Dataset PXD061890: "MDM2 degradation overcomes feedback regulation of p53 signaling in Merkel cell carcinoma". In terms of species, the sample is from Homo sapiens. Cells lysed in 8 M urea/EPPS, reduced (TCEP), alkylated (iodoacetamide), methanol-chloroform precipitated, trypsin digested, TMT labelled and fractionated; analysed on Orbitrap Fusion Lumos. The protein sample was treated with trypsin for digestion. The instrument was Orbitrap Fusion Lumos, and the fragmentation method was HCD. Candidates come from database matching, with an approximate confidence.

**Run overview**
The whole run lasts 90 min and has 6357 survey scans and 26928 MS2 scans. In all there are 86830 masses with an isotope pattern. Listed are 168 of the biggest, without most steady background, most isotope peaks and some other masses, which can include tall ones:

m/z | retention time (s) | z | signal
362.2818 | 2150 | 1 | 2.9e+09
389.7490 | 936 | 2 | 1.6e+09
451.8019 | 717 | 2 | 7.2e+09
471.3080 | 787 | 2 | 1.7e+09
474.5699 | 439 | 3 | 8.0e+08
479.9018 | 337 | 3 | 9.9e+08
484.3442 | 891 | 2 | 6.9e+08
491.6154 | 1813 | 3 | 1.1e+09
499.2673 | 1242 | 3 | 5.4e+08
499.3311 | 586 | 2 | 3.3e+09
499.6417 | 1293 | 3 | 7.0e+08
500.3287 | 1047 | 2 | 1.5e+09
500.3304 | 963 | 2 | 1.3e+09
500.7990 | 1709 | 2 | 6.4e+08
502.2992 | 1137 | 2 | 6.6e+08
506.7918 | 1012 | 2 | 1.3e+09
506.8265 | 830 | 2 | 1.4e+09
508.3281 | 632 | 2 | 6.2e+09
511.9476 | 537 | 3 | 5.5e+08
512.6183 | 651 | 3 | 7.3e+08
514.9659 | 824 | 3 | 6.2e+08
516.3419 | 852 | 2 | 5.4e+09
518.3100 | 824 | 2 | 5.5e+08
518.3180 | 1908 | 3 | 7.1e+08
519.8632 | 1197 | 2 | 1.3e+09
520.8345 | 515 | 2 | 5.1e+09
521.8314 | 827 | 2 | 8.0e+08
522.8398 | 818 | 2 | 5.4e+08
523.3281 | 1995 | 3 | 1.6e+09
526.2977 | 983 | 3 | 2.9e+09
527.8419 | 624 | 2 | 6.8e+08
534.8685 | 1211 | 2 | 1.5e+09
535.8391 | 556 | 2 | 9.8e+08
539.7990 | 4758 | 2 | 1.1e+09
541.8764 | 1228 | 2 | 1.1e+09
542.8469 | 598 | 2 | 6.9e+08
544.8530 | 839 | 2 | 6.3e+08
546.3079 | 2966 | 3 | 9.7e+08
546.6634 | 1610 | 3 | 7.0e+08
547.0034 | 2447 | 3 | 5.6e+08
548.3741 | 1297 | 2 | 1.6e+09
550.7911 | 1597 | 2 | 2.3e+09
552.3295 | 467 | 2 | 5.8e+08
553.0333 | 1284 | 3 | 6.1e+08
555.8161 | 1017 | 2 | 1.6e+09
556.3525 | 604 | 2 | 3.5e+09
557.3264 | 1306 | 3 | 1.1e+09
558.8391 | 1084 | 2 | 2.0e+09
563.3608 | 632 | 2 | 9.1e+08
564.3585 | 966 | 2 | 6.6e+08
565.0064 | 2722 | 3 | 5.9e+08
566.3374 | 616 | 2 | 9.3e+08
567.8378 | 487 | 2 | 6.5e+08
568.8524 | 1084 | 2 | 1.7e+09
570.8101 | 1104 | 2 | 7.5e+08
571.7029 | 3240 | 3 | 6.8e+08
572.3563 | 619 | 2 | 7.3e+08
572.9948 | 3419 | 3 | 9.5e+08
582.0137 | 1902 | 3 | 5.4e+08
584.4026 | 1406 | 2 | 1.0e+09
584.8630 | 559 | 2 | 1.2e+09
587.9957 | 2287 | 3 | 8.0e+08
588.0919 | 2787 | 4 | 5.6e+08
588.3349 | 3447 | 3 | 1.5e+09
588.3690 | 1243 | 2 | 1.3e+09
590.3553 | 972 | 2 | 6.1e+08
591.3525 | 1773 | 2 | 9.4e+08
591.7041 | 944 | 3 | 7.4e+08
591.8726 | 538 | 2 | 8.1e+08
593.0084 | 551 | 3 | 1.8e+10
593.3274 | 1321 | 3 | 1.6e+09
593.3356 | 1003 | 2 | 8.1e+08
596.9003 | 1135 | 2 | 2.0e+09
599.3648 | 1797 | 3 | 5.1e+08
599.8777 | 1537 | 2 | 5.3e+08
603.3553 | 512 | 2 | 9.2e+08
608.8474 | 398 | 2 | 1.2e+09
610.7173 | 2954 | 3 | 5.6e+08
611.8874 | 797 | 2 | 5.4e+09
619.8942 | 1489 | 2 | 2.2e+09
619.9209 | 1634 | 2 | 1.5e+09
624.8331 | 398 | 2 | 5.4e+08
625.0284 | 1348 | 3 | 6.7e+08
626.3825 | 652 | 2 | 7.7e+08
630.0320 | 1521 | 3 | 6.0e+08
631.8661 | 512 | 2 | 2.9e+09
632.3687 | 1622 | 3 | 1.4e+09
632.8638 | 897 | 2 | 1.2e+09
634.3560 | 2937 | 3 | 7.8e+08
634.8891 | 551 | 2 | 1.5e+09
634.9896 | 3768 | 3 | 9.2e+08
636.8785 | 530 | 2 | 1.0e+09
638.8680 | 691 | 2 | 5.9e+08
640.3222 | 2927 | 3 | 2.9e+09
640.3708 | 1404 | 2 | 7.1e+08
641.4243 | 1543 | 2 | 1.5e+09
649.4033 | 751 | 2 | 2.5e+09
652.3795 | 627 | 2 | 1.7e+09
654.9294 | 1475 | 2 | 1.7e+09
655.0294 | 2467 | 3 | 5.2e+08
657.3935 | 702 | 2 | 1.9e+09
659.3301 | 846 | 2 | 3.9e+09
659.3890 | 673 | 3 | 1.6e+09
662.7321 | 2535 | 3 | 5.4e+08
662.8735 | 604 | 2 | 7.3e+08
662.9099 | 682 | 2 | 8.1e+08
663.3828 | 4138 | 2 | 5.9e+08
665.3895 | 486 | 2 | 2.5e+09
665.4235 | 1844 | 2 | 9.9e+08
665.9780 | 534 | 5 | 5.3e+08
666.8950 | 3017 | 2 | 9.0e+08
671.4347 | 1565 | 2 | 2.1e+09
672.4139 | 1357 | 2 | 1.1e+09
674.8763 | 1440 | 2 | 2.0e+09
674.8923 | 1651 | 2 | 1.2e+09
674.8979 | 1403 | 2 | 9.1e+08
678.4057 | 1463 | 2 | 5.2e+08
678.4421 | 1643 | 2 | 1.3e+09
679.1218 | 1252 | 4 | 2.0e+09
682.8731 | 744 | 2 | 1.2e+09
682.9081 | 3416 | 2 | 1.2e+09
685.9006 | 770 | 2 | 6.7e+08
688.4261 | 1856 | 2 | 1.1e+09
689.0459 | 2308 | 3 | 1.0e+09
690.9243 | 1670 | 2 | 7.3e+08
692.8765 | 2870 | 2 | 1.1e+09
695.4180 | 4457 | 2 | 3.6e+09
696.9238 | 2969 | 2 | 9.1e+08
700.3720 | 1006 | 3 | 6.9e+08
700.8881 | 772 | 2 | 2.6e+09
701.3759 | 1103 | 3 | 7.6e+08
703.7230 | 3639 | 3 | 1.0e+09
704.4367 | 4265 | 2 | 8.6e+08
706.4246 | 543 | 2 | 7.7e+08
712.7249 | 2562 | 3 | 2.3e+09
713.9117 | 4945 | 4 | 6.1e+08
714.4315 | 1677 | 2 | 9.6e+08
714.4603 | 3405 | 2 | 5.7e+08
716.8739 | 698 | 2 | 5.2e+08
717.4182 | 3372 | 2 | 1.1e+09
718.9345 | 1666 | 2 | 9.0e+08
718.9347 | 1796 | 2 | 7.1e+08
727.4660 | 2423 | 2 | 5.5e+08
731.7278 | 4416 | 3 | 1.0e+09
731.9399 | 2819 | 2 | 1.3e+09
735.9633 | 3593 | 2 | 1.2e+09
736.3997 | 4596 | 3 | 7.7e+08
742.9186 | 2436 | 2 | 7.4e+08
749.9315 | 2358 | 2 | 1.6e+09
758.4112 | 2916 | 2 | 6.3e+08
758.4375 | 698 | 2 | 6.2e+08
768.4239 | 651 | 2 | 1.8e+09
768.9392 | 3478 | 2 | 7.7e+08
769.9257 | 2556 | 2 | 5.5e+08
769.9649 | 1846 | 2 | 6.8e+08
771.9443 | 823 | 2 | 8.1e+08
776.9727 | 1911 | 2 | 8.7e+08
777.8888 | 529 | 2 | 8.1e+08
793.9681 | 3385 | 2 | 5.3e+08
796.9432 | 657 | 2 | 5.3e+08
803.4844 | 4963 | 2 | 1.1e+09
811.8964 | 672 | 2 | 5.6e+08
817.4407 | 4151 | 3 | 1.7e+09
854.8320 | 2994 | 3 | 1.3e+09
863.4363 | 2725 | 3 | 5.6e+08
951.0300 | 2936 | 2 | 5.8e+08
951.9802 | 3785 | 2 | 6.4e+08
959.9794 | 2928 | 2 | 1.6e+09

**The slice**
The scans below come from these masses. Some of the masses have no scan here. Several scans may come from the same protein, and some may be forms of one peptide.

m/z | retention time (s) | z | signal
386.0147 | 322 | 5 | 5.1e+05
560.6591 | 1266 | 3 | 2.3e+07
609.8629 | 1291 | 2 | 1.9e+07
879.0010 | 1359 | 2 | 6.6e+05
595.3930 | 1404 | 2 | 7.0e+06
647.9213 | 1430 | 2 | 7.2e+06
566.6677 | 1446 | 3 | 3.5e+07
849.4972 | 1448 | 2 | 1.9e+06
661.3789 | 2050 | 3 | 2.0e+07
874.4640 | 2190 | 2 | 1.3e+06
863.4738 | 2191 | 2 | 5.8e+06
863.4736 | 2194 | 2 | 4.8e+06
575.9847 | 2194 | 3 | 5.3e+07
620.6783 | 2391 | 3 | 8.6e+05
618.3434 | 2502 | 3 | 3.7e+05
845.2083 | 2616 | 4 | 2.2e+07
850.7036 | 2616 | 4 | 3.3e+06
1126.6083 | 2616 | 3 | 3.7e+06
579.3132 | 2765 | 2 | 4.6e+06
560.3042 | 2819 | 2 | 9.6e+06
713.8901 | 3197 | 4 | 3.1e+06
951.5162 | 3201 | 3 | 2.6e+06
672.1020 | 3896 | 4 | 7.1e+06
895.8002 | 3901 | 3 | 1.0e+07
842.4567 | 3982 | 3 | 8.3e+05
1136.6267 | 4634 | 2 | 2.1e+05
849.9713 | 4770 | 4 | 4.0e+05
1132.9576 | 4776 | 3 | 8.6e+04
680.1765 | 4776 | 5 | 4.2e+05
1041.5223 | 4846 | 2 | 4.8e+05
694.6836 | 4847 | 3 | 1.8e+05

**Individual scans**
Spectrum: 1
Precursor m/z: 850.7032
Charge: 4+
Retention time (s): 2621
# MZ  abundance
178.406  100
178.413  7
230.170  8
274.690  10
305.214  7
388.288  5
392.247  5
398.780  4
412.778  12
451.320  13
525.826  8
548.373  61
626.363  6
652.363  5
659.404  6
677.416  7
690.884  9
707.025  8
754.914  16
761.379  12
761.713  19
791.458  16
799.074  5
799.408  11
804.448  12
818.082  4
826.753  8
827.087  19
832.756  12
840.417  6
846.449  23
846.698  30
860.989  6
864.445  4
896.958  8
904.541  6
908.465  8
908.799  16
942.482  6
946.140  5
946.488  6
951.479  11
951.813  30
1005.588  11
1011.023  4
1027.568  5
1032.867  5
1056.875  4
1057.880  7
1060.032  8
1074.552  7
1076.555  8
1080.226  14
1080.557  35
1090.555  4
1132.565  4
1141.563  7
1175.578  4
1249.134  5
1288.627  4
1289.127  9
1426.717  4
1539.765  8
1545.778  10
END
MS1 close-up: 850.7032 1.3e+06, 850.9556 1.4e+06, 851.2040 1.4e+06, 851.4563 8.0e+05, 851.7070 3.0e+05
Annotated peaks: 451.320 is y1+ +K[+304.2071], 548.373 is y2+ +P, 274.690 is y2++, 677.416 is y3+ +E, 791.458 is y4+ +N, 904.541 is y5+ +L, 1005.588 is y6+ +T, 840.417 is y11++, 896.958 is y12++ +L, 946.488 is y13++ +V, 1175.578 is y17++, 1288.627 is y19++ +PE, 392.247 is b1+ +[+304.2071]-S, 412.778 is b2++ +K[+304.2071], 525.826 is b4++ +PE, 626.363 is b6++ +SN, 690.884 is b7++ +E, 754.914 is b8++ +Q, 804.448 is b9++ +V, 860.989 is b10++ +L, 1060.032 is b13++ +SC[+57.0215]E[+21.9819], 1141.563 is b14++ +Y, 1426.717 is b19++, 659.404 is y3-H2O+, 1132.565 is b14-H2O++, 846.449 is parent-NH3++++, 305.214 is whole tag, 846.698 is parent-NH3++++ isotope, 1289.127 is y19++ isotope
Leading candidate: [+304.2071]-SK[+304.2071]PESNEQVLSC[+57.0215]EYITLNEPK[+304.2071] and a sodium ion in place of a proton (+21.982 Da), position not fixed by the fragments
Reliability: probable

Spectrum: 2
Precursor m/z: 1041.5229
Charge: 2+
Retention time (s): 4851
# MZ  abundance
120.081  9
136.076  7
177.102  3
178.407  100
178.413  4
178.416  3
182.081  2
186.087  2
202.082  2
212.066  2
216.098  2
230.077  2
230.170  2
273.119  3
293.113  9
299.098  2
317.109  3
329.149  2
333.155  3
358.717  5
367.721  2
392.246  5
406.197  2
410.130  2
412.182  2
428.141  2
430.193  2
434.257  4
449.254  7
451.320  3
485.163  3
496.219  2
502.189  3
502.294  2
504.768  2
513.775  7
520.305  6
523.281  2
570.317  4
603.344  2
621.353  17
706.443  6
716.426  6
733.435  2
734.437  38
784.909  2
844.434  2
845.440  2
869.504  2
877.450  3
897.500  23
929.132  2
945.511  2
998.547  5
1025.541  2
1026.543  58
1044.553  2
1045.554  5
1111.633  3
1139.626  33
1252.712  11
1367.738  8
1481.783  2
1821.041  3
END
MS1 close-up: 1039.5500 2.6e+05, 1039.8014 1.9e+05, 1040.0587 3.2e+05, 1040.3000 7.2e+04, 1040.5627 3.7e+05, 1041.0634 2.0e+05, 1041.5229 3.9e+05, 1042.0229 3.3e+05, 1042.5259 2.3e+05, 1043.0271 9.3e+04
Annotated peaks: 182.081 is y1+ +Y, 329.149 is y2+ +F, 392.246 is b1+ +[+304.2071]-S, 520.305 is b2+ +Q, 621.353 is b3+ +T, 734.437 is b4+ +I, 897.500 is b5+ +Y, 1026.543 is b6+ +E, 1139.626 is b7+ +I, 1252.712 is b8+ +I, 1367.738 is b9+ +D, 1481.783 is b10+ +N, 496.219 is y4-H2O+, 502.294 is b2-H2O+, 603.344 is b3-H2O+, 716.426 is b4-H2O+, 706.443 is a4+, 869.504 is a5+, 998.547 is a6+, 1111.633 is a7+, 186.087 is int. QG, 202.082 is int. NS, 216.098 is int. SQ, 230.077 is int. DN, 273.119 is int. SQG, 293.113 is int. YE, 299.098 is int. DNS-H2O, 317.109 is int. DNS, 333.155 is int. QGF, 406.197 is int. IYE, 430.193 is int. IDNS, 120.081 is F immonium, 136.076 is Y immonium
Leading candidate: [+304.2071]-SQTIYEIIDNSQGFY
Reliability: secure

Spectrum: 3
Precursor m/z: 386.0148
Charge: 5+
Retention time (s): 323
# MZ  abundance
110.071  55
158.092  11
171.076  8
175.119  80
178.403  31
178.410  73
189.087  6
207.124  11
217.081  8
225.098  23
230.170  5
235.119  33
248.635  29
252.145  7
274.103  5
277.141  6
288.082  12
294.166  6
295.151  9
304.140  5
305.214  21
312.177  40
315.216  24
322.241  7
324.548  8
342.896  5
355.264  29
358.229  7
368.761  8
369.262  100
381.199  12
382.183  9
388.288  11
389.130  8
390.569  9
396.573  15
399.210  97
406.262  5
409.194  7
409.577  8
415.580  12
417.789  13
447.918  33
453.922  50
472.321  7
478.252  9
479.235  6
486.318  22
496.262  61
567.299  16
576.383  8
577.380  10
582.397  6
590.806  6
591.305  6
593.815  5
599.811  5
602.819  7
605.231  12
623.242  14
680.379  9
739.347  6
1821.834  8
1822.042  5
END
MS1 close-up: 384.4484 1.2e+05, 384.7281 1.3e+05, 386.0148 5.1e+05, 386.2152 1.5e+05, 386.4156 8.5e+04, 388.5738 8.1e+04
Annotated peaks: 175.119 is y1+ +R, 312.177 is y2+ +H, 399.210 is y3+ +S, 496.262 is y4+ +P, 248.635 is y4++, 567.299 is y5+ +A, 739.347 is y7+ +GD, 369.262 is b1++ +[+304.2071]-K[+304.2071], 417.789 is b2++ +P, 486.318 is b3++ +H, 324.548 is b3+++, 358.229 is b4+++ +T, 396.573 is b5+++ +N[+0.9840], 415.580 is b6+++ +G, 680.379 is b7++ +D, 453.922 is b7+++, 158.092 is y1-NH3+, 294.166 is y2-H2O+, 295.151 is y2-NH3+, 381.199 is y3-H2O+, 382.183 is y3-NH3+, 478.252 is y4-H2O+, 479.235 is y4-NH3+, 189.087 is int. TN[+0.9840]-CO, 207.124 is int. PH-CO, 217.081 is int. TN[+0.9840], 225.098 is int. SH, 235.119 is int. PH, 274.103 is int. TN[+0.9840]G, 288.082 is int. N[+0.9840]GD, 389.130 is int. TN[+0.9840]GD, 623.242 is int. PHTN[+0.9840]GD, 110.071 is H immonium, 305.214 is whole tag
Leading candidate: [+304.2071]-K[+304.2071]PHTN[+0.9840]GDAPSHR
Reliability: probable

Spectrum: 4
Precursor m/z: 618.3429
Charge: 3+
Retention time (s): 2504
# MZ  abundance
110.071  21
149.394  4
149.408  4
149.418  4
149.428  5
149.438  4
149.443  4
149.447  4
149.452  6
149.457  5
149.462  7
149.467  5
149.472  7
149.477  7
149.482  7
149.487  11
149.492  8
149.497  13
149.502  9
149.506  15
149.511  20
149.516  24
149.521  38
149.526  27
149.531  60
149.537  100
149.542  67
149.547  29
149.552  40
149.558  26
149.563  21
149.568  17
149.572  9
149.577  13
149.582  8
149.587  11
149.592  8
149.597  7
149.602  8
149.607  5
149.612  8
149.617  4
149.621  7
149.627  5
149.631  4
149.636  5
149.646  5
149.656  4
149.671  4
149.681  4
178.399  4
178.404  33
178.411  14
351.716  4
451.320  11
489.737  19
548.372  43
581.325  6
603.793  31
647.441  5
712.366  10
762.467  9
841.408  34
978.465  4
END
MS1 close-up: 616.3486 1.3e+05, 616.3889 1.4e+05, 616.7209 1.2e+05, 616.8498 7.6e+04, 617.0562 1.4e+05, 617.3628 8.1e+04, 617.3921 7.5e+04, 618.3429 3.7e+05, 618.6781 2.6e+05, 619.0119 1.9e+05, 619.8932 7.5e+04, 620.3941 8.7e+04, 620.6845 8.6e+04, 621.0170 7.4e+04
Annotated peaks: 451.320 is y1+ +K[+304.2071], 548.372 is y2+ +P, 647.441 is y3+ +V, 762.467 is y4+ +D, 581.325 is b2+ +[+304.2071]-EF, 712.366 is b3+ +M, 841.408 is b4+ +E, 978.465 is b5+ +H, 489.737 is b5++, 603.793 is b7++ +ID, 110.071 is H immonium
Leading candidate: [+304.2071]-EFMEHIDVPK[+304.2071]
Reliability: secure

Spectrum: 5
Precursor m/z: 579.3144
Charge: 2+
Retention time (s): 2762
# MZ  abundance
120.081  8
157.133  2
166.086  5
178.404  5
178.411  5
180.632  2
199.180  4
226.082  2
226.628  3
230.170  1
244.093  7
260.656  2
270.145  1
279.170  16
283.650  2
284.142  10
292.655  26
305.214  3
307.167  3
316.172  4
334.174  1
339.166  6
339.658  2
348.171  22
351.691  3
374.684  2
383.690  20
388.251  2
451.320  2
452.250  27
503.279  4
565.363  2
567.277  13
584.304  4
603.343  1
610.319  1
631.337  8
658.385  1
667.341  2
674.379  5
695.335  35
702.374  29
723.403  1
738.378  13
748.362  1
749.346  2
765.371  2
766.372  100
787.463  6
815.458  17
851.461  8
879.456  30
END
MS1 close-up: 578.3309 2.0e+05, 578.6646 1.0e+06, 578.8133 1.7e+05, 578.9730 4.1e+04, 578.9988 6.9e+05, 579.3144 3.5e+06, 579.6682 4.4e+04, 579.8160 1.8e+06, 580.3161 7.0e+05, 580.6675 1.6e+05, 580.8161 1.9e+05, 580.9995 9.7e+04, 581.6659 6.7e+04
Annotated peaks: 166.086 is y1+ +F, 279.170 is y2+ +I, 452.250 is b1+ +[+304.2071]-M[+15.9949], 567.277 is b2+ +D, 695.335 is b3+ +Q, 766.372 is b4+ +A, 879.456 is b5+ +I, 503.279 is b2-CH4SO+, 631.337 is b3-CH4SO+, 702.374 is b4-CH4SO+, 748.362 is b4-H2O+, 749.346 is b4-NH3+, 815.458 is b5-CH4SO+, 667.341 is a3+, 738.378 is a4+, 851.461 is a5+, 244.093 is int. DQ, 120.081 is F immonium, 305.214 is whole tag
Leading candidate: [+304.2071]-M[+15.9949]DQAIIF
Reliability: secure

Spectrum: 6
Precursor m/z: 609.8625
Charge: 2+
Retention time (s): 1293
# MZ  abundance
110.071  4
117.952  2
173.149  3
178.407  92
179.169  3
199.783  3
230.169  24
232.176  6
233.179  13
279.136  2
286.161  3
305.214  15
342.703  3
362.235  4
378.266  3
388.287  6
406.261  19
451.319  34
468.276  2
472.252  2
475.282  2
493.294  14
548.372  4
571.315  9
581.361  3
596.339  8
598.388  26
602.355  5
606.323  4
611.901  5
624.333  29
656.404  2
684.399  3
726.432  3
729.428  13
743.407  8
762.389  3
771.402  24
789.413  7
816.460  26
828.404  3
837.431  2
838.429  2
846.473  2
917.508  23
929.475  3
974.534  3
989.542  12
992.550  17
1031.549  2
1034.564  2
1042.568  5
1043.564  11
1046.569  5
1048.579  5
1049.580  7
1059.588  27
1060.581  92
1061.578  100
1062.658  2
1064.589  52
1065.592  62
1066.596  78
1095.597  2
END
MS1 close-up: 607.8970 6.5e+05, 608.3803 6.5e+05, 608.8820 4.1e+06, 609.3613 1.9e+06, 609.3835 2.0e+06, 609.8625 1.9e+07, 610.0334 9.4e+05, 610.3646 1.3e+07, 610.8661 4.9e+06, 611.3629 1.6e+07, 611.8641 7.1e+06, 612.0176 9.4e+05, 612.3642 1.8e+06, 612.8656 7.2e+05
Annotated peaks: none made
Leading candidate: no confident match

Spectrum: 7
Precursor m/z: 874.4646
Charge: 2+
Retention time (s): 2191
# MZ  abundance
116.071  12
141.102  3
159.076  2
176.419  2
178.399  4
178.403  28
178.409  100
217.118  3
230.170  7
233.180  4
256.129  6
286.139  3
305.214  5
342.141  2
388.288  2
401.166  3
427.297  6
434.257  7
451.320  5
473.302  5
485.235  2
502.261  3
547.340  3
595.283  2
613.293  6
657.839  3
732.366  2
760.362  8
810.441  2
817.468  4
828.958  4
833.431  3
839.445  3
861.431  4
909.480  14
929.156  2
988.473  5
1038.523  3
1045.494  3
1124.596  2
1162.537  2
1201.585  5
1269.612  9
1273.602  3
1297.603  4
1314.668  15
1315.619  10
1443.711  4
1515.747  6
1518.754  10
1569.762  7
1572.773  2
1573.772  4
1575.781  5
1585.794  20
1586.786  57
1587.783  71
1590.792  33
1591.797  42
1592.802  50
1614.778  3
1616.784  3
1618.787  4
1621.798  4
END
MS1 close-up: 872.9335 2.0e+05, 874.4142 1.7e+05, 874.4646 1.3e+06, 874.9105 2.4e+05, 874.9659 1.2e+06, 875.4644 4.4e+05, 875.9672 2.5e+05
Annotated peaks: none made
Leading candidate: no confident match

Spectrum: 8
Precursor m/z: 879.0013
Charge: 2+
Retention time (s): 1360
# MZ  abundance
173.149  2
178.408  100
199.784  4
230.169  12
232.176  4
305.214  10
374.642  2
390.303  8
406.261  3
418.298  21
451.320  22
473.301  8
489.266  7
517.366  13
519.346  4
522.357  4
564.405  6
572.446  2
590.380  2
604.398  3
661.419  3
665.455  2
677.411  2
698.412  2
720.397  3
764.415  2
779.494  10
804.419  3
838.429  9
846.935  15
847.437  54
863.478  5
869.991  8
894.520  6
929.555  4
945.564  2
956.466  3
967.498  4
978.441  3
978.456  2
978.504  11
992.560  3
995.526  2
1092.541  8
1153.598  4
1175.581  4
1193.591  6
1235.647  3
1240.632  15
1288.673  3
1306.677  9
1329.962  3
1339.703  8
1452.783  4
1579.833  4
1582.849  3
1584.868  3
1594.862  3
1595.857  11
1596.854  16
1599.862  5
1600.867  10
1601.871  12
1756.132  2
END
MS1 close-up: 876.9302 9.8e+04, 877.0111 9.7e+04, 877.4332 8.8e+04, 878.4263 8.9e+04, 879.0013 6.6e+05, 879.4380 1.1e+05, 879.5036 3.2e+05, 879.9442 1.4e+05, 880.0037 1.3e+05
Annotated peaks: 451.320 is y1+ +K[+304.2071], 564.405 is y2+ +L, 665.455 is y3+ +T, 779.494 is y4+ +N, 894.520 is y5+ +D, 1153.598 is y8+ +GSD, 1240.632 is y9+ +S, 1339.703 is y10+ +V, 418.298 is b1+ +[+304.2071]-I, 517.366 is b2+ +V, 604.398 is b3+ +S, 661.419 is b4+ +G, 863.478 is b6+ +SD, 978.504 is b7+ +D, 1092.541 is b8+ +N, 1193.591 is b9+ +T, 1306.677 is b10+ +L, 1175.581 is b9-H2O+, 1288.673 is b10-H2O+, 390.303 is a1+, 869.991 is parent-H2O++, 305.214 is whole tag
Leading candidate: [+304.2071]-IVSGSDDNTLK[+304.2071]
Reliability: secure

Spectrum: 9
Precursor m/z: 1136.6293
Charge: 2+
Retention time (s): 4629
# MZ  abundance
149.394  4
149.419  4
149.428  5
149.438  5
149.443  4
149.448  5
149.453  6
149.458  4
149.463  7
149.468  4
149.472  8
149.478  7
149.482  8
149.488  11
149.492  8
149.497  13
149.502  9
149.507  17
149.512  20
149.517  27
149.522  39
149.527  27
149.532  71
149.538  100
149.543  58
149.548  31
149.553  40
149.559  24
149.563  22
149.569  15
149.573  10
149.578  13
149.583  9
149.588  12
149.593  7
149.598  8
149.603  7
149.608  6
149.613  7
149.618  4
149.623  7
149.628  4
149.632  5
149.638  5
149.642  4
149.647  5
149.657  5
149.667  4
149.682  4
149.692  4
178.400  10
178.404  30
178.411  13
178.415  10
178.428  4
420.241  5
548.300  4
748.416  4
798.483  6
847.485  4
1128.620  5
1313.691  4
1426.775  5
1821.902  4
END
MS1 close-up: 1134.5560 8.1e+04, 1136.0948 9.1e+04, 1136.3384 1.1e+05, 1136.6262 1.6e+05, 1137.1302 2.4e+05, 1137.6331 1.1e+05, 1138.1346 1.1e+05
Annotated peaks: 798.483 is y8+, 420.241 is b1+ +[+304.2071]-D, 548.300 is b2+ +Q, 748.416 is b4+ +LS, 847.485 is b5+ +V
Leading candidate: [+304.2071]-DQLSVLENGVDIVVGTPGR
Reliability: probable

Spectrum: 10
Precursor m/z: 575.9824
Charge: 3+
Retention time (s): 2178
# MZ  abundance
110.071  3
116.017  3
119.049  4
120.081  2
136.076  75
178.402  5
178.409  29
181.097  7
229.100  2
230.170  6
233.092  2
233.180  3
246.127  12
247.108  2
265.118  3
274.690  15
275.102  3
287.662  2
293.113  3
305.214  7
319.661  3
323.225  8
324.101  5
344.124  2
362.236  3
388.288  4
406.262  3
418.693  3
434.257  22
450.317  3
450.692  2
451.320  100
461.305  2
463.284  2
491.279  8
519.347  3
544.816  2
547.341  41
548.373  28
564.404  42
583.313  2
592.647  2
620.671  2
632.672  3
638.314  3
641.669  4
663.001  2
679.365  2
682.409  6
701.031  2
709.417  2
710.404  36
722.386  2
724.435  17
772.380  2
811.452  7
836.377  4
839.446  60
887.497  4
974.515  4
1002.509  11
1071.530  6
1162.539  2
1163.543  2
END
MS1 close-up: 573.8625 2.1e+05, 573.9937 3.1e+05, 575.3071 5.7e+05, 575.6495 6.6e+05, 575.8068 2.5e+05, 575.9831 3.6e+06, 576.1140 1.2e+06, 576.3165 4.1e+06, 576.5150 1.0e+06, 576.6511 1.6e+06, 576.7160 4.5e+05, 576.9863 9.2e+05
Annotated peaks: 451.320 is y1+ +K[+304.2071], 564.404 is y2+ +I, 724.435 is y3+ +C[+57.0215], 887.497 is y4+ +Y, 434.257 is b1+ +[+304.2071]-E, 547.341 is b2+ +L, 710.404 is b3+ +Y, 839.446 is b4+ +E, 1002.509 is b5+ +Y, 1162.539 is b6+ +C[+57.0215], 406.262 is a1+, 519.347 is a2+, 682.409 is a3+, 811.452 is a4+, 974.515 is a5+, 265.118 is int. YE-CO, 275.102 is int. YE-H2O, 293.113 is int. YE, 324.101 is int. YC[+57.0215], 136.076 is Y immonium, 305.214 is whole tag, 1163.543 is b6+ isotope
Leading candidate: [+304.2071]-ELYEYC[+57.0215]IK[+304.2071]
Reliability: secure

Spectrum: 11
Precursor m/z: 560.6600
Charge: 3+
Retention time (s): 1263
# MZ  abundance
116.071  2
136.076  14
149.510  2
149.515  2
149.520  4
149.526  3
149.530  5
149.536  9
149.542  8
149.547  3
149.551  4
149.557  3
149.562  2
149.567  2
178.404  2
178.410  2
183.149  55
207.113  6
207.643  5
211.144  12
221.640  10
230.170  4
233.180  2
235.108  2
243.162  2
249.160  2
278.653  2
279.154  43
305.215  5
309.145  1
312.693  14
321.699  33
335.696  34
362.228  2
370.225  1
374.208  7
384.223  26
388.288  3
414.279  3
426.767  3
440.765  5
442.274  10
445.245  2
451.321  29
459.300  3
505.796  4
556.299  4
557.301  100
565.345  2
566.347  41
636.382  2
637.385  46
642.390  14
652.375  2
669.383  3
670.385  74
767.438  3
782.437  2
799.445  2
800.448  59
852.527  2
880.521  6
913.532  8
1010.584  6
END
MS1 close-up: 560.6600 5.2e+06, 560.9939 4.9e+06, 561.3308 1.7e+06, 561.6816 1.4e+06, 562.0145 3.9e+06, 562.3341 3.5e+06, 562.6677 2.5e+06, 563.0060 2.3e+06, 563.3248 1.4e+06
Annotated peaks: 451.321 is y1+ +K[+304.2071], 566.347 is y2+ +D, 637.385 is y3+ +A, 800.448 is y4+ +Y, 913.532 is y5+ +I, 1010.584 is y6+ +P, 505.796 is y6++, 442.274 is b1+ +[+304.2071]-H, 221.640 is b1++, 557.301 is b2+ +D, 279.154 is b2++, 670.385 is b3+ +I, 335.696 is b3++, 767.438 is b4+ +P, 384.223 is b4++, 880.521 is b5+ +I, 440.765 is b5++, 782.437 is y4-H2O+, 652.375 is b3-H2O+, 414.279 is a1+, 642.390 is a3+, 852.527 is a5+, 183.149 is int. IP-CO, 207.113 is int. YA-CO, 211.144 is int. IP, 235.108 is int. YA, 374.208 is int. PIY, 445.245 is int. PIYA, 136.076 is Y immonium, 305.215 is whole tag
Leading candidate: [+304.2071]-HDIPIYADK[+304.2071]
Reliability: secure

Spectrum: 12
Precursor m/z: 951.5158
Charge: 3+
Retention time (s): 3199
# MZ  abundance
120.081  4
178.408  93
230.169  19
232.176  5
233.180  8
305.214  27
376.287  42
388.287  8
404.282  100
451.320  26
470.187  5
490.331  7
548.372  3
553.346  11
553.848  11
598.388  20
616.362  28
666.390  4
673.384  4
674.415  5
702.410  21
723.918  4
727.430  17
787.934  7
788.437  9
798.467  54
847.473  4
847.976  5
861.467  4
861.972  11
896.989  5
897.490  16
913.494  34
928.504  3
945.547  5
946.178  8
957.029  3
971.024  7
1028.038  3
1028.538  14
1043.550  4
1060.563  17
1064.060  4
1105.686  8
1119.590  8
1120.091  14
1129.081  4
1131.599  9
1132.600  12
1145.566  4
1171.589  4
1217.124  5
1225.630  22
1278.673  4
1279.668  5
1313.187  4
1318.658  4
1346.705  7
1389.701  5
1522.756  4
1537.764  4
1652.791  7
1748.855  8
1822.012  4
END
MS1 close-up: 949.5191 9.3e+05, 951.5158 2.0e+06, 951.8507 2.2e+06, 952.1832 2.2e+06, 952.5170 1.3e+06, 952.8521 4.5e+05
Annotated peaks: 451.320 is y1+ +K[+304.2071], 598.388 is y2+ +F, 727.430 is y3+ +E, 798.467 is y4+ +A, 913.494 is y5+ +N[+0.9840], 1060.563 is y6+ +F, 1131.599 is y7+ +A, 1278.673 is y8+ +F, 404.282 is b1+ +[+304.2071]-V, 616.362 is b3+ +PD, 673.384 is b4+ +G, 1105.686 is b5+ +K[+304.2071], 553.346 is b5++, 666.390 is b7++ +PE, 787.934 is b9++ +NE, 861.467 is b10++ +F, 896.989 is b11++ +A, 1028.038 is b13++ +FN[+0.9840], 1389.701 is y9-H2O+, 376.287 is a1+, 470.187 is int. PENE, 490.331 is int. GK[+304.2071], 702.410 is int. PDGK[+304.2071], 928.504 is int. PDGK[+304.2071]PE, 120.081 is F immonium, 305.214 is whole tag, 553.848 is b5++ isotope, 788.437 is b9++ isotope, 1132.600 is y7+ isotope, 1279.668 is y8+ isotope
Leading candidate: [+304.2071]-VPDGK[+304.2071]PENEFAFN[+0.9840]AEFK[+304.2071]
Reliability: secure

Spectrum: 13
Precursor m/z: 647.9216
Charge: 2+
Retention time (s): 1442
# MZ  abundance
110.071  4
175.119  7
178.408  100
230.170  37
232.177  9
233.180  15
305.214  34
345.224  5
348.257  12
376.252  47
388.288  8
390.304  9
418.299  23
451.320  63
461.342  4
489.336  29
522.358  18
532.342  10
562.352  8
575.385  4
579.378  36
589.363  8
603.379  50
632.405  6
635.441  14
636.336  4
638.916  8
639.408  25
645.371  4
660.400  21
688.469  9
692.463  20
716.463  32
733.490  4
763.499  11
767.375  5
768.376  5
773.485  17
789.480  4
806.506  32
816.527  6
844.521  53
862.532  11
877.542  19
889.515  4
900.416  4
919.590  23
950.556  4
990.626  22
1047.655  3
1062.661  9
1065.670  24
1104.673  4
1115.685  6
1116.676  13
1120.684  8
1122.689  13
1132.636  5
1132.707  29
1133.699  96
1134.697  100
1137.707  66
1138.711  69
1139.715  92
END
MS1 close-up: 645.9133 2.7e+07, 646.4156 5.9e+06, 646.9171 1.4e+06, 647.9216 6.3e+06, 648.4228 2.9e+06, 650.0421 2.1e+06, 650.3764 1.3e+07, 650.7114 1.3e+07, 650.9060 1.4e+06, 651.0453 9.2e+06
Annotated peaks: 451.320 is y1+ +K[+304.2071], 522.358 is y2+ +A, 635.441 is y3+ +L, 763.499 is y5+ +GA, 877.542 is y6+ +N, 418.299 is b1+ +[+304.2071]-L, 532.342 is b2+ +N, 589.363 is b3+ +G, 660.400 is b4+ +A, 773.485 is b5+ +L, 844.521 is b6+ +A, 688.469 is y4-H2O+, 390.304 is a1+, 632.405 is a4+, 816.527 is a6+, 638.916 is parent-H2O++, 639.408 is parent-NH3++, 305.214 is whole tag
Leading candidate: [+304.2071]-LNGALAK[+304.2071]
Reliability: favoured
Also possible: [+304.2071]-LAGGLQK[+304.2071] [outside chance]
More than one peptide fits the precursor and some of the fragments.

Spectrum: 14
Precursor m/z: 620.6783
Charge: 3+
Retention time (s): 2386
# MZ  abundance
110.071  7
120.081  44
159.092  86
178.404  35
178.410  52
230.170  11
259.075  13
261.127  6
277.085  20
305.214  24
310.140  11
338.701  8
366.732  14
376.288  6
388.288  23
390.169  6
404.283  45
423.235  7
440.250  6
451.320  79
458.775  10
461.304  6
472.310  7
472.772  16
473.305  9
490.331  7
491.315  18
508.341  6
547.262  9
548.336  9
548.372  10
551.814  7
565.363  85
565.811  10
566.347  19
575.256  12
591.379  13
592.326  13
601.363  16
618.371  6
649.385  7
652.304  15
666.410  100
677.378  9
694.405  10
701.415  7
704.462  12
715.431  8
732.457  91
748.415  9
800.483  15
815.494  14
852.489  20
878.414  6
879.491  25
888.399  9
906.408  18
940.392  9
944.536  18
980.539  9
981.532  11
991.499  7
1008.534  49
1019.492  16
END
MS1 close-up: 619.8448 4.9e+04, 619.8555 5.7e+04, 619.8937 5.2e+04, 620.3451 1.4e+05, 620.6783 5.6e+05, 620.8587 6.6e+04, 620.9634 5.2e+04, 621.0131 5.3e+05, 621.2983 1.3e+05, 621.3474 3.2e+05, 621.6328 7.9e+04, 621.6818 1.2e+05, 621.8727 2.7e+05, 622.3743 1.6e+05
Annotated peaks: 451.320 is y1+ +K[+304.2071], 565.363 is y2+ +N, 666.410 is y3+ +T, 852.489 is y4+ +W, 981.532 is y5+ +E, 404.283 is b1+ +[+304.2071]-V, 491.315 is b2+ +S, 732.457 is b4+ +QL, 879.491 is b5+ +M[+15.9949], 1008.534 is b6+ +E, 548.336 is y2-NH3+, 649.385 is y3-NH3+, 473.305 is b2-H2O+, 601.363 is b3-H2O+, 715.431 is b4-NH3+, 815.494 is b5-CH4SO+, 944.536 is b6-CH4SO+, 376.288 is a1+, 591.379 is a3+, 704.462 is a4+, 980.539 is a6+, 259.075 is int. M[+15.9949]E-H2O, 261.127 is int. LM[+15.9949], 277.085 is int. M[+15.9949]E, 390.169 is int. LM[+15.9949]E, 159.092 is W immonium, 305.214 is whole tag
Leading candidate: [+304.2071]-VSQLM[+15.9949]EWTNK[+304.2071]
Reliability: secure

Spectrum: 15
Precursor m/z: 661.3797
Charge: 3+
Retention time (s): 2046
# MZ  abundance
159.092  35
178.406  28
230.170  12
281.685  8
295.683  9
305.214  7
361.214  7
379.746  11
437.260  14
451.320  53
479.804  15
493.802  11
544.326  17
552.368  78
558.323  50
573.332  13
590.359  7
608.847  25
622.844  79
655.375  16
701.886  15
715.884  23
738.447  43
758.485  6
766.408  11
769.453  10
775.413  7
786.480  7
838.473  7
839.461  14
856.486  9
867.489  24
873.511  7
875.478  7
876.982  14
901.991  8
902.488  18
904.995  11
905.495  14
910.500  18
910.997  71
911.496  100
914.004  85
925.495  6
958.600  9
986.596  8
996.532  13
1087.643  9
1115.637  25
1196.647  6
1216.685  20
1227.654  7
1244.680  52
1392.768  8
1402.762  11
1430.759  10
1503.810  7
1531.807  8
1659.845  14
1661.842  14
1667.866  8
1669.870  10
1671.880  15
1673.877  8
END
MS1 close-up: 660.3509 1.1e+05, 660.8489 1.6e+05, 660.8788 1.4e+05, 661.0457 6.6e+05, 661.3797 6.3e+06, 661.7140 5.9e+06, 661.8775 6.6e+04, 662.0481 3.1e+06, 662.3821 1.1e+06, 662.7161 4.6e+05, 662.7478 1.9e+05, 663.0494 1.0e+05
Annotated peaks: 451.320 is y1+ +K[+304.2071], 552.368 is y2+ +T, 738.447 is y3+ +W, 867.489 is y4+ +E, 996.532 is y5+ +E, 1196.647 is y7+ +SL, 1392.768 is y9+ +PV, 590.359 is b2+ +[+304.2071]-RE, 295.683 is b2++, 786.480 is b4+ +PV, 873.511 is b5+ +S, 437.260 is b5++, 986.596 is b6+ +L, 493.802 is b6++, 1115.637 is b7+ +E, 558.323 is b7++, 1244.680 is b8+ +E, 622.844 is b8++, 1430.759 is b9+ +W, 715.884 is b9++, 1531.807 is b10+ +T, 766.408 is b10++, 361.214 is y3-NH3++, 1503.810 is y10-H2O+, 573.332 is b2-NH3+, 769.453 is b4-NH3+, 856.486 is b5-NH3+, 1227.654 is b8-NH3+, 758.485 is a4+, 958.600 is a6+, 1087.643 is a7+, 1216.685 is a8+, 1402.762 is a9+, 655.375 is parent-H2O+++, 159.092 is W immonium, 305.214 is whole tag
Leading candidate: [+304.2071]-REPVSLEEWTK[+304.2071]
Reliability: secure

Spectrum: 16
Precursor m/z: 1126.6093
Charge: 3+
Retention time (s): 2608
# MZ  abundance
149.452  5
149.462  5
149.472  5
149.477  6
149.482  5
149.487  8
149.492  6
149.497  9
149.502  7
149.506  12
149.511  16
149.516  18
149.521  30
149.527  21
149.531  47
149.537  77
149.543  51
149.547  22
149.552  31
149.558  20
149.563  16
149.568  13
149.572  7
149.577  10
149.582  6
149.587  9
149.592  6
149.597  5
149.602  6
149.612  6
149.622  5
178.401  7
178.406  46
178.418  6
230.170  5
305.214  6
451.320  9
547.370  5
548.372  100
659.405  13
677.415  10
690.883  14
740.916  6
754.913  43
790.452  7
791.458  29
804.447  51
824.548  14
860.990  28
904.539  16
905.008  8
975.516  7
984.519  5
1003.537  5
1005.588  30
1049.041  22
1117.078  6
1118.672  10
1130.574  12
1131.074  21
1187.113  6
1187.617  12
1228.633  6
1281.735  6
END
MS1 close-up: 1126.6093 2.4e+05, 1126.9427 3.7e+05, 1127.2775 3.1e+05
Compared with scan 1, this peptide measures about 21.98 Da lighter. The peaks in common include scan 1's b9++, b10++, y1+, y2+, y3+, y4+, y5+ and y6+. Shifted by that mass, divided by the ion's charge: scan 1's b13++ to 1049.041, b14++ to 1130.574.
Annotated peaks: 451.320 is y1+ +K[+304.2071], 548.372 is y2+ +P, 677.415 is y3+ +E, 791.458 is y4+ +N, 904.539 is y5+ +L, 1005.588 is y6+ +T, 1118.672 is y7+ +I, 1281.735 is y8+ +Y, 824.548 is b2+ +[+304.2071]-SK[+304.2071], 690.883 is b7++, 754.913 is b8++ +Q, 804.447 is b9++ +V, 860.990 is b10++ +L, 984.519 is b12++ +SC[+57.0215], 1049.041 is b13++ +E, 1130.574 is b14++ +Y, 1187.113 is b15++ +I, 659.405 is y3-H2O+, 975.516 is b12-H2O++, 1228.633 is b16-H2O++, 305.214 is whole tag, 1131.074 is b14++ isotope, 1187.617 is b15++ isotope
Leading candidate: [+304.2071]-SK[+304.2071]PESNEQVLSC[+57.0215]EYITLNEPK[+304.2071]
Reliability: secure

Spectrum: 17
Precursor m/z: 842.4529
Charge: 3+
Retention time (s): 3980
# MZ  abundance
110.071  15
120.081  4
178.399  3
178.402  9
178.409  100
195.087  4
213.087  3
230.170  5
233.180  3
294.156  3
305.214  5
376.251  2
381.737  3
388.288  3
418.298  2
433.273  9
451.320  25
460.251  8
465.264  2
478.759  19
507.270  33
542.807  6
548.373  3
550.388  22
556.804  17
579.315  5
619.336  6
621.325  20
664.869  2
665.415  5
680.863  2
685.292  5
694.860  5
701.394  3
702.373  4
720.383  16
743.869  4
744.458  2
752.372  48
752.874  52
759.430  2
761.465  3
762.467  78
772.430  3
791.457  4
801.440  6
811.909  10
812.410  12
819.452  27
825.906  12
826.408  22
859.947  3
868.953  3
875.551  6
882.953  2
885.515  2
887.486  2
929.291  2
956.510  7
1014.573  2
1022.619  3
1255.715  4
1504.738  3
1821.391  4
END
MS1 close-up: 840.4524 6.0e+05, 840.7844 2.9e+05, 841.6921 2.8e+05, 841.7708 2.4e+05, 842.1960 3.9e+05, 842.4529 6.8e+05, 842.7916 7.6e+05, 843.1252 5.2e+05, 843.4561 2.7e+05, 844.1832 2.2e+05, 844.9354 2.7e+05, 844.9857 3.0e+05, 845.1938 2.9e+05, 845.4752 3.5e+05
Annotated peaks: 451.320 is y1+ +K[+304.2071], 550.388 is y2+ +V, 665.415 is y3+ +D, 762.467 is y4+ +P, 381.737 is y4++, 875.551 is y5+ +I, 1022.619 is y6+ +F, 376.251 is b1+ +[+304.2071]-A, 619.336 is b3+ +NE, 720.383 is b4+ +T, 819.452 is b5+ +V, 956.510 is b6+ +H, 478.759 is b6++, 507.270 is b7++ +G, 556.804 is b8++ +V, 621.325 is b9++ +E, 694.860 is b10++ +F, 752.372 is b11++ +D, 825.906 is b12++ +F, 744.458 is y4-H2O+, 702.373 is b4-H2O+, 801.440 is b5-H2O+, 791.457 is a5+, 195.087 is int. HG, 213.087 is int. PD, 294.156 is int. VHG, 110.071 is H immonium, 120.081 is F immonium, 305.214 is whole tag, 752.874 is b11++ isotope, 826.408 is b12++ isotope
Leading candidate: [+304.2071]-ANETVHGVEFDFIPDVK[+304.2071]
Reliability: secure

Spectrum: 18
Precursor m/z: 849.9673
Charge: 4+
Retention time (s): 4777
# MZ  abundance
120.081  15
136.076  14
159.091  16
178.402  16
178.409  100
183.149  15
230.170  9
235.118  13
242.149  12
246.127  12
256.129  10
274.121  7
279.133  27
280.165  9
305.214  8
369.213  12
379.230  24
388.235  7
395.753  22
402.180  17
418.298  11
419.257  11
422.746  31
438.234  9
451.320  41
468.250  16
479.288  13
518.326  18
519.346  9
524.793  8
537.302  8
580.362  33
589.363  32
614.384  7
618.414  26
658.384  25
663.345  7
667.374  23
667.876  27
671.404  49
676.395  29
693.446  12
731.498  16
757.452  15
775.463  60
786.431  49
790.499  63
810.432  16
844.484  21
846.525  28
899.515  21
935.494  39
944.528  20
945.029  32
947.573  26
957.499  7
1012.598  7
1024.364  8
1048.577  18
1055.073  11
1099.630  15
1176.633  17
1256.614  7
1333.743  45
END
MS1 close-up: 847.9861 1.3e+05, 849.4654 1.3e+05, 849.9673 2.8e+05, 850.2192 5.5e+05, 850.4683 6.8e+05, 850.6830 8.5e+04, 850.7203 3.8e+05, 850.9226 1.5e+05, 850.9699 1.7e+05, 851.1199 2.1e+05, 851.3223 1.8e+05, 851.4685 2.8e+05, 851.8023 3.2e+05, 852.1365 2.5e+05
Annotated peaks: 451.320 is y1+ +K[+304.2071], 614.384 is y2+ +Y, 671.404 is y3+ +G, 786.431 is y4+ +N[+0.9840], 899.515 is y5+ +I, 1012.598 is y6+ +I, 1099.630 is y7+ +S, 1333.743 is y9+ +PH, 667.374 is y9++, 944.528 is y15++, 419.257 is b1+ +[+304.2071]-N, 518.326 is b2+ +V, 589.363 is b3+ +A, 676.395 is b4+ +S, 775.463 is b5+ +V, 935.494 is b6+ +C[+57.0215], 1048.577 is b7+ +L, 1176.633 is b8+ +Q, 658.384 is b4-H2O+, 757.452 is b5-H2O+, 235.118 is int. PH, 242.149 is int. LQ, 246.127 is int. C[+57.0215]L-CO, 274.121 is int. C[+57.0215]L, 369.213 is int. PTVA, 402.180 is int. C[+57.0215]LQ, 663.345 is int. PHSIIN[+0.9840], 136.076 is Y immonium, 305.214 is whole tag, 667.876 is y9++ isotope, 945.029 is y15++ isotope
Leading candidate: [+304.2071]-NVASVC[+57.0215]LQIGYPTVASVPHSIIN[+0.9840]GYK[+304.2071]
Reliability: secure

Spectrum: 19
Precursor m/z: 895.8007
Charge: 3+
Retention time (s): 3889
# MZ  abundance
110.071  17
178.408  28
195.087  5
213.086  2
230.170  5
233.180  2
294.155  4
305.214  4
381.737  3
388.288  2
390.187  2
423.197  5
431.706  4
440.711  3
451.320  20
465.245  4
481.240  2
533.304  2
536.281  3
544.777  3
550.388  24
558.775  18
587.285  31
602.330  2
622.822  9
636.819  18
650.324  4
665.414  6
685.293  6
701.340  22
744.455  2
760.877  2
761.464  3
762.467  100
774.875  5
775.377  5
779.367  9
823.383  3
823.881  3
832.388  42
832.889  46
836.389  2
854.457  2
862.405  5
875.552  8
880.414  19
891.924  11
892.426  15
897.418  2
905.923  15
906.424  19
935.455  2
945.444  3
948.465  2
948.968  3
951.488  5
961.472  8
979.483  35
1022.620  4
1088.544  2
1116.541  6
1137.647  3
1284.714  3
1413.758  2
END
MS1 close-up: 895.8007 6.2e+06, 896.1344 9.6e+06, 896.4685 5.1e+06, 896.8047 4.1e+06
Against scan 17, this peptide measures about 160.04 Da heavier. Recurring here: scan 17's y1+, y2+, y3+, y4+, y4++, y5+ and y6+. Moved by the same mass: scan 17's b1+ to 536.281 (b2+ here), b3+ to 779.367 (b4+ here), b4+ to 880.414 (b5+ here), b5+ to 979.483 (b6+ here), b6+ to 1116.541 (b7+ here).
Annotated peaks: 451.320 is y1+ +K[+304.2071], 550.388 is y2+ +V, 665.414 is y3+ +D, 762.467 is y4+ +P, 381.737 is y4++, 875.552 is y5+ +I, 1022.620 is y6+ +F, 1137.647 is y7+ +D, 1284.714 is y8+ +F, 1413.758 is y9+ +E, 465.245 is b1+ +[+304.2071]-C[+57.0215], 536.281 is b2+ +A, 650.324 is b3+ +N, 779.367 is b4+ +E, 880.414 is b5+ +T, 979.483 is b6+ +V, 1116.541 is b7+ +H, 558.775 is b7++, 587.285 is b8++ +G, 636.819 is b9++ +V, 701.340 is b10++ +E, 774.875 is b11++ +F, 832.388 is b12++ +D, 905.923 is b13++ +F, 744.455 is y4-H2O+, 862.405 is b5-H2O+, 961.472 is b6-H2O+, 823.383 is b12-H2O++, 823.881 is b12-NH3++, 951.488 is a6+, 1088.544 is a7+, 195.087 is int. HG, 213.086 is int. PD, 294.155 is int. VHG, 423.197 is int. HGVE, 110.071 is H immonium, 305.214 is whole tag, 775.377 is b11++ isotope, 832.889 is b12++ isotope, 906.424 is b13++ isotope
Leading candidate: [+304.2071]-C[+57.0215]ANETVHGVEFDFIPDVK[+304.2071]
Reliability: secure

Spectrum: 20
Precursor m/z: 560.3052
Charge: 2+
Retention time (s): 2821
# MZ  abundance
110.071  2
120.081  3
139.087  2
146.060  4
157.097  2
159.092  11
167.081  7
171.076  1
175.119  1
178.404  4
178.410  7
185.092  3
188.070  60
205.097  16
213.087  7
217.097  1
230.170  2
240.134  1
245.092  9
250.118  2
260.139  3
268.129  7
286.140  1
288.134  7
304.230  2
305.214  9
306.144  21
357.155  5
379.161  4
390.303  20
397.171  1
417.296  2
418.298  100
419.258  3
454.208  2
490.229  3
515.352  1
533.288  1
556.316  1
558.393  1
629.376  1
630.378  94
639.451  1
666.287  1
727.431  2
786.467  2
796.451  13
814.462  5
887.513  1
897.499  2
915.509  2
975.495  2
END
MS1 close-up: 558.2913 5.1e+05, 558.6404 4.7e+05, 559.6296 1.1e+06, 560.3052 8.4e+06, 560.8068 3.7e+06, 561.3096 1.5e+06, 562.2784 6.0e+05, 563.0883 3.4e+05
Annotated peaks: 205.097 is y1+ +W, 306.144 is y2+ +T, 490.229 is y4+ +PS, 418.298 is b1+ +[+304.2071]-I, 515.352 is b2+ +P, 630.378 is b3+ +D, 727.431 is b4+ +P, 814.462 is b5+ +S, 915.509 is b6+ +T, 288.134 is y2-H2O+, 796.451 is b5-H2O+, 897.499 is b6-H2O+, 390.303 is a1+, 786.467 is a5+, 887.513 is a6+, 157.097 is int. PS-CO, 167.081 is int. PS-H2O, 185.092 is int. PS, 213.087 is int. PD, 268.129 is int. PST-H2O, 286.140 is int. PST, 397.171 is int. PDPS, 159.092 is W immonium, 305.214 is whole tag
Leading candidate: [+304.2071]-IPDPSTW
Reliability: secure

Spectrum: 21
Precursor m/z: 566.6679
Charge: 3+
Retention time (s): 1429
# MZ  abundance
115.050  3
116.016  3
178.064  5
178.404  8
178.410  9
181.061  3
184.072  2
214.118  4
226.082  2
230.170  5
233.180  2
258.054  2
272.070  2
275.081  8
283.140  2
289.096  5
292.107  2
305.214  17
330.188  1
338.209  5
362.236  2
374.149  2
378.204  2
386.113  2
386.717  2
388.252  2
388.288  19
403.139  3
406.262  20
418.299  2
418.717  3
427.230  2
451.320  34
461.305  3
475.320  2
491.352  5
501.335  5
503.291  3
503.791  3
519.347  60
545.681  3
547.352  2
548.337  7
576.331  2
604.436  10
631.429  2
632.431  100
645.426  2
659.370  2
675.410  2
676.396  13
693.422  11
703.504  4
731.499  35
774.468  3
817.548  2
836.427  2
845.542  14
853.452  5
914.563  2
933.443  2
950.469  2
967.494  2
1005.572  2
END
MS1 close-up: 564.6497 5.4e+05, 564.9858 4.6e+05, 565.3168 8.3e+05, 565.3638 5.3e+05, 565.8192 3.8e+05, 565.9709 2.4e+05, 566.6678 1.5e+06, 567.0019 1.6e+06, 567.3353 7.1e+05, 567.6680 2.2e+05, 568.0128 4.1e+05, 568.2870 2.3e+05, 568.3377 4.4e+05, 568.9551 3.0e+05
Annotated peaks: 451.320 is y1+ +K[+304.2071], 693.422 is y3+ +QN, 853.452 is y4+ +C[+57.0215], 427.230 is y4++, 967.494 is y5+ +N, 406.262 is b1+ +[+304.2071]-T, 519.347 is b2+ +L, 632.431 is b3+ +L, 731.499 is b4+ +V, 845.542 is b5+ +N, 1005.572 is b6+ +C[+57.0215], 547.352 is y2-H2O+, 548.337 is y2-NH3+, 675.410 is y3-H2O+, 676.396 is y3-NH3+, 836.427 is y4-NH3+, 418.717 is y4-NH3++, 950.469 is y5-NH3+, 501.335 is b2-H2O+, 491.352 is a2+, 604.436 is a3+, 703.504 is a4+, 817.548 is a5+, 214.118 is int. VN, 275.081 is int. NC[+57.0215], 289.096 is int. C[+57.0215]Q, 374.149 is int. VNC[+57.0215], 403.139 is int. NC[+57.0215]Q, 305.214 is whole tag
Leading candidate: [+304.2071]-TLLVNC[+57.0215]QNK[+304.2071]
Reliability: secure

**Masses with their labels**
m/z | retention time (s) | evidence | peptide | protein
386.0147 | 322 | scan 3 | [+304.2071]-K[+304.2071]PHTN[+0.9840]GDAPSHR | TBC1D15
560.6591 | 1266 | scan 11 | [+304.2071]-HDIPIYADK[+304.2071] | PPA1
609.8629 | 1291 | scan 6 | no label | -
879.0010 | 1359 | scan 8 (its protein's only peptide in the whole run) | [+304.2071]-IVSGSDDNTLK[+304.2071] | FBXW7 (rests on one peptide)
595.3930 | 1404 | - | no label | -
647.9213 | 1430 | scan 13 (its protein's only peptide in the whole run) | [+304.2071]-LNGALAK[+304.2071] (uncertain) | CROCC, if the peptide is right (rests on one peptide)
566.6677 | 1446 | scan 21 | [+304.2071]-TLLVNC[+57.0215]QNK[+304.2071] | TBC1D15
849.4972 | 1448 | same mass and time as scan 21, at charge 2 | [+304.2071]-TLLVNC[+57.0215]QNK[+304.2071] | TBC1D15
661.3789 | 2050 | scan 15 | [+304.2071]-REPVSLEEWTK[+304.2071] | TBC1D15
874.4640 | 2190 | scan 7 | no label | -
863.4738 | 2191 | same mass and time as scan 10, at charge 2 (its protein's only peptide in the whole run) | [+304.2071]-ELYEYC[+57.0215]IK[+304.2071] | BUD31 (rests on one peptide)
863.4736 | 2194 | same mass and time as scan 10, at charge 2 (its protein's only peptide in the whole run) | [+304.2071]-ELYEYC[+57.0215]IK[+304.2071] | BUD31 (rests on one peptide)
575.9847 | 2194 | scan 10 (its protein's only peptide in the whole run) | [+304.2071]-ELYEYC[+57.0215]IK[+304.2071] | BUD31 (rests on one peptide)
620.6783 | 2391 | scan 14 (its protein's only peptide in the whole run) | [+304.2071]-VSQLM[+15.9949]EWTNK[+304.2071] | MAGT1 (rests on one peptide)
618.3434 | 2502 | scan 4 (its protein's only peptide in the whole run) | [+304.2071]-EFMEHIDVPK[+304.2071] | MPHOSPH9 (rests on one peptide)
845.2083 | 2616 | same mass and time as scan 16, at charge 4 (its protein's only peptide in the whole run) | [+304.2071]-SK[+304.2071]PESNEQVLSC[+57.0215]EYITLNEPK[+304.2071] | TRUB1 (rests on one peptide)
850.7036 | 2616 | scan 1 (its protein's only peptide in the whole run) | [+304.2071]-SK[+304.2071]PESNEQVLSC[+57.0215]EYITLNEPK[+304.2071] plus a sodium ion in place of a proton (+21.982 Da), site not determined | TRUB1 (rests on one peptide)
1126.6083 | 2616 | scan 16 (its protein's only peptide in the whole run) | [+304.2071]-SK[+304.2071]PESNEQVLSC[+57.0215]EYITLNEPK[+304.2071] | TRUB1 (rests on one peptide)
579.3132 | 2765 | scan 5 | [+304.2071]-M[+15.9949]DQAIIF | DDX1
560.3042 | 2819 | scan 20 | [+304.2071]-IPDPSTW | PSAT1
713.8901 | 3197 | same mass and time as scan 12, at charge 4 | [+304.2071]-VPDGK[+304.2071]PENEFAFN[+0.9840]AEFK[+304.2071] | PPA1
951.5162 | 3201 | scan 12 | [+304.2071]-VPDGK[+304.2071]PENEFAFN[+0.9840]AEFK[+304.2071] | PPA1
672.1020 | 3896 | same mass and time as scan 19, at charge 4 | [+304.2071]-C[+57.0215]ANETVHGVEFDFIPDVK[+304.2071] | PSAT1
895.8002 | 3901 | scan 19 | [+304.2071]-C[+57.0215]ANETVHGVEFDFIPDVK[+304.2071] | PSAT1
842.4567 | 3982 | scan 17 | [+304.2071]-ANETVHGVEFDFIPDVK[+304.2071] | PSAT1
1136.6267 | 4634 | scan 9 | [+304.2071]-DQLSVLENGVDIVVGTPGR | DDX1
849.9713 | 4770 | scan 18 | [+304.2071]-NVASVC[+57.0215]LQIGYPTVASVPHSIIN[+0.9840]GYK[+304.2071] | RPLP0
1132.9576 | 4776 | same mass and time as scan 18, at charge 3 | [+304.2071]-NVASVC[+57.0215]LQIGYPTVASVPHSIIN[+0.9840]GYK[+304.2071] | RPLP0
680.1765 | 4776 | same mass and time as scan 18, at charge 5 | [+304.2071]-NVASVC[+57.0215]LQIGYPTVASVPHSIIN[+0.9840]GYK[+304.2071] | RPLP0
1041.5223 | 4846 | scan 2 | [+304.2071]-SQTIYEIIDNSQGFY | PSAT1
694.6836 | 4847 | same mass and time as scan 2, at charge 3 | [+304.2071]-SQTIYEIIDNSQGFY | PSAT1

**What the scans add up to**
- Scans 2, 17, 19 and 20: 4 peptides of Phosphoserine aminotransferase (PSAT1, Q9Y617). These scans cover residues 134-140, 152-169 and 275-289 of its 370 residues.
- Scans 3, 15 and 21: 3 peptides of TBC1 domain family member 15 (TBC1D15, Q8TC07). These scans cover residues 109-120, 192-200 and 314-324 of its 691 residues.
- Scans 5 and 9: 2 peptides of ATP-dependent RNA helicase DDX1 (DDX1, Q92499). These scans cover residues 331-349 and 506-512 of its 740 residues.
- Scans 11 and 12: 2 peptides of Inorganic pyrophosphatase (PPA1, Q15181). These scans cover residues 33-41 and 195-211 of its 289 residues.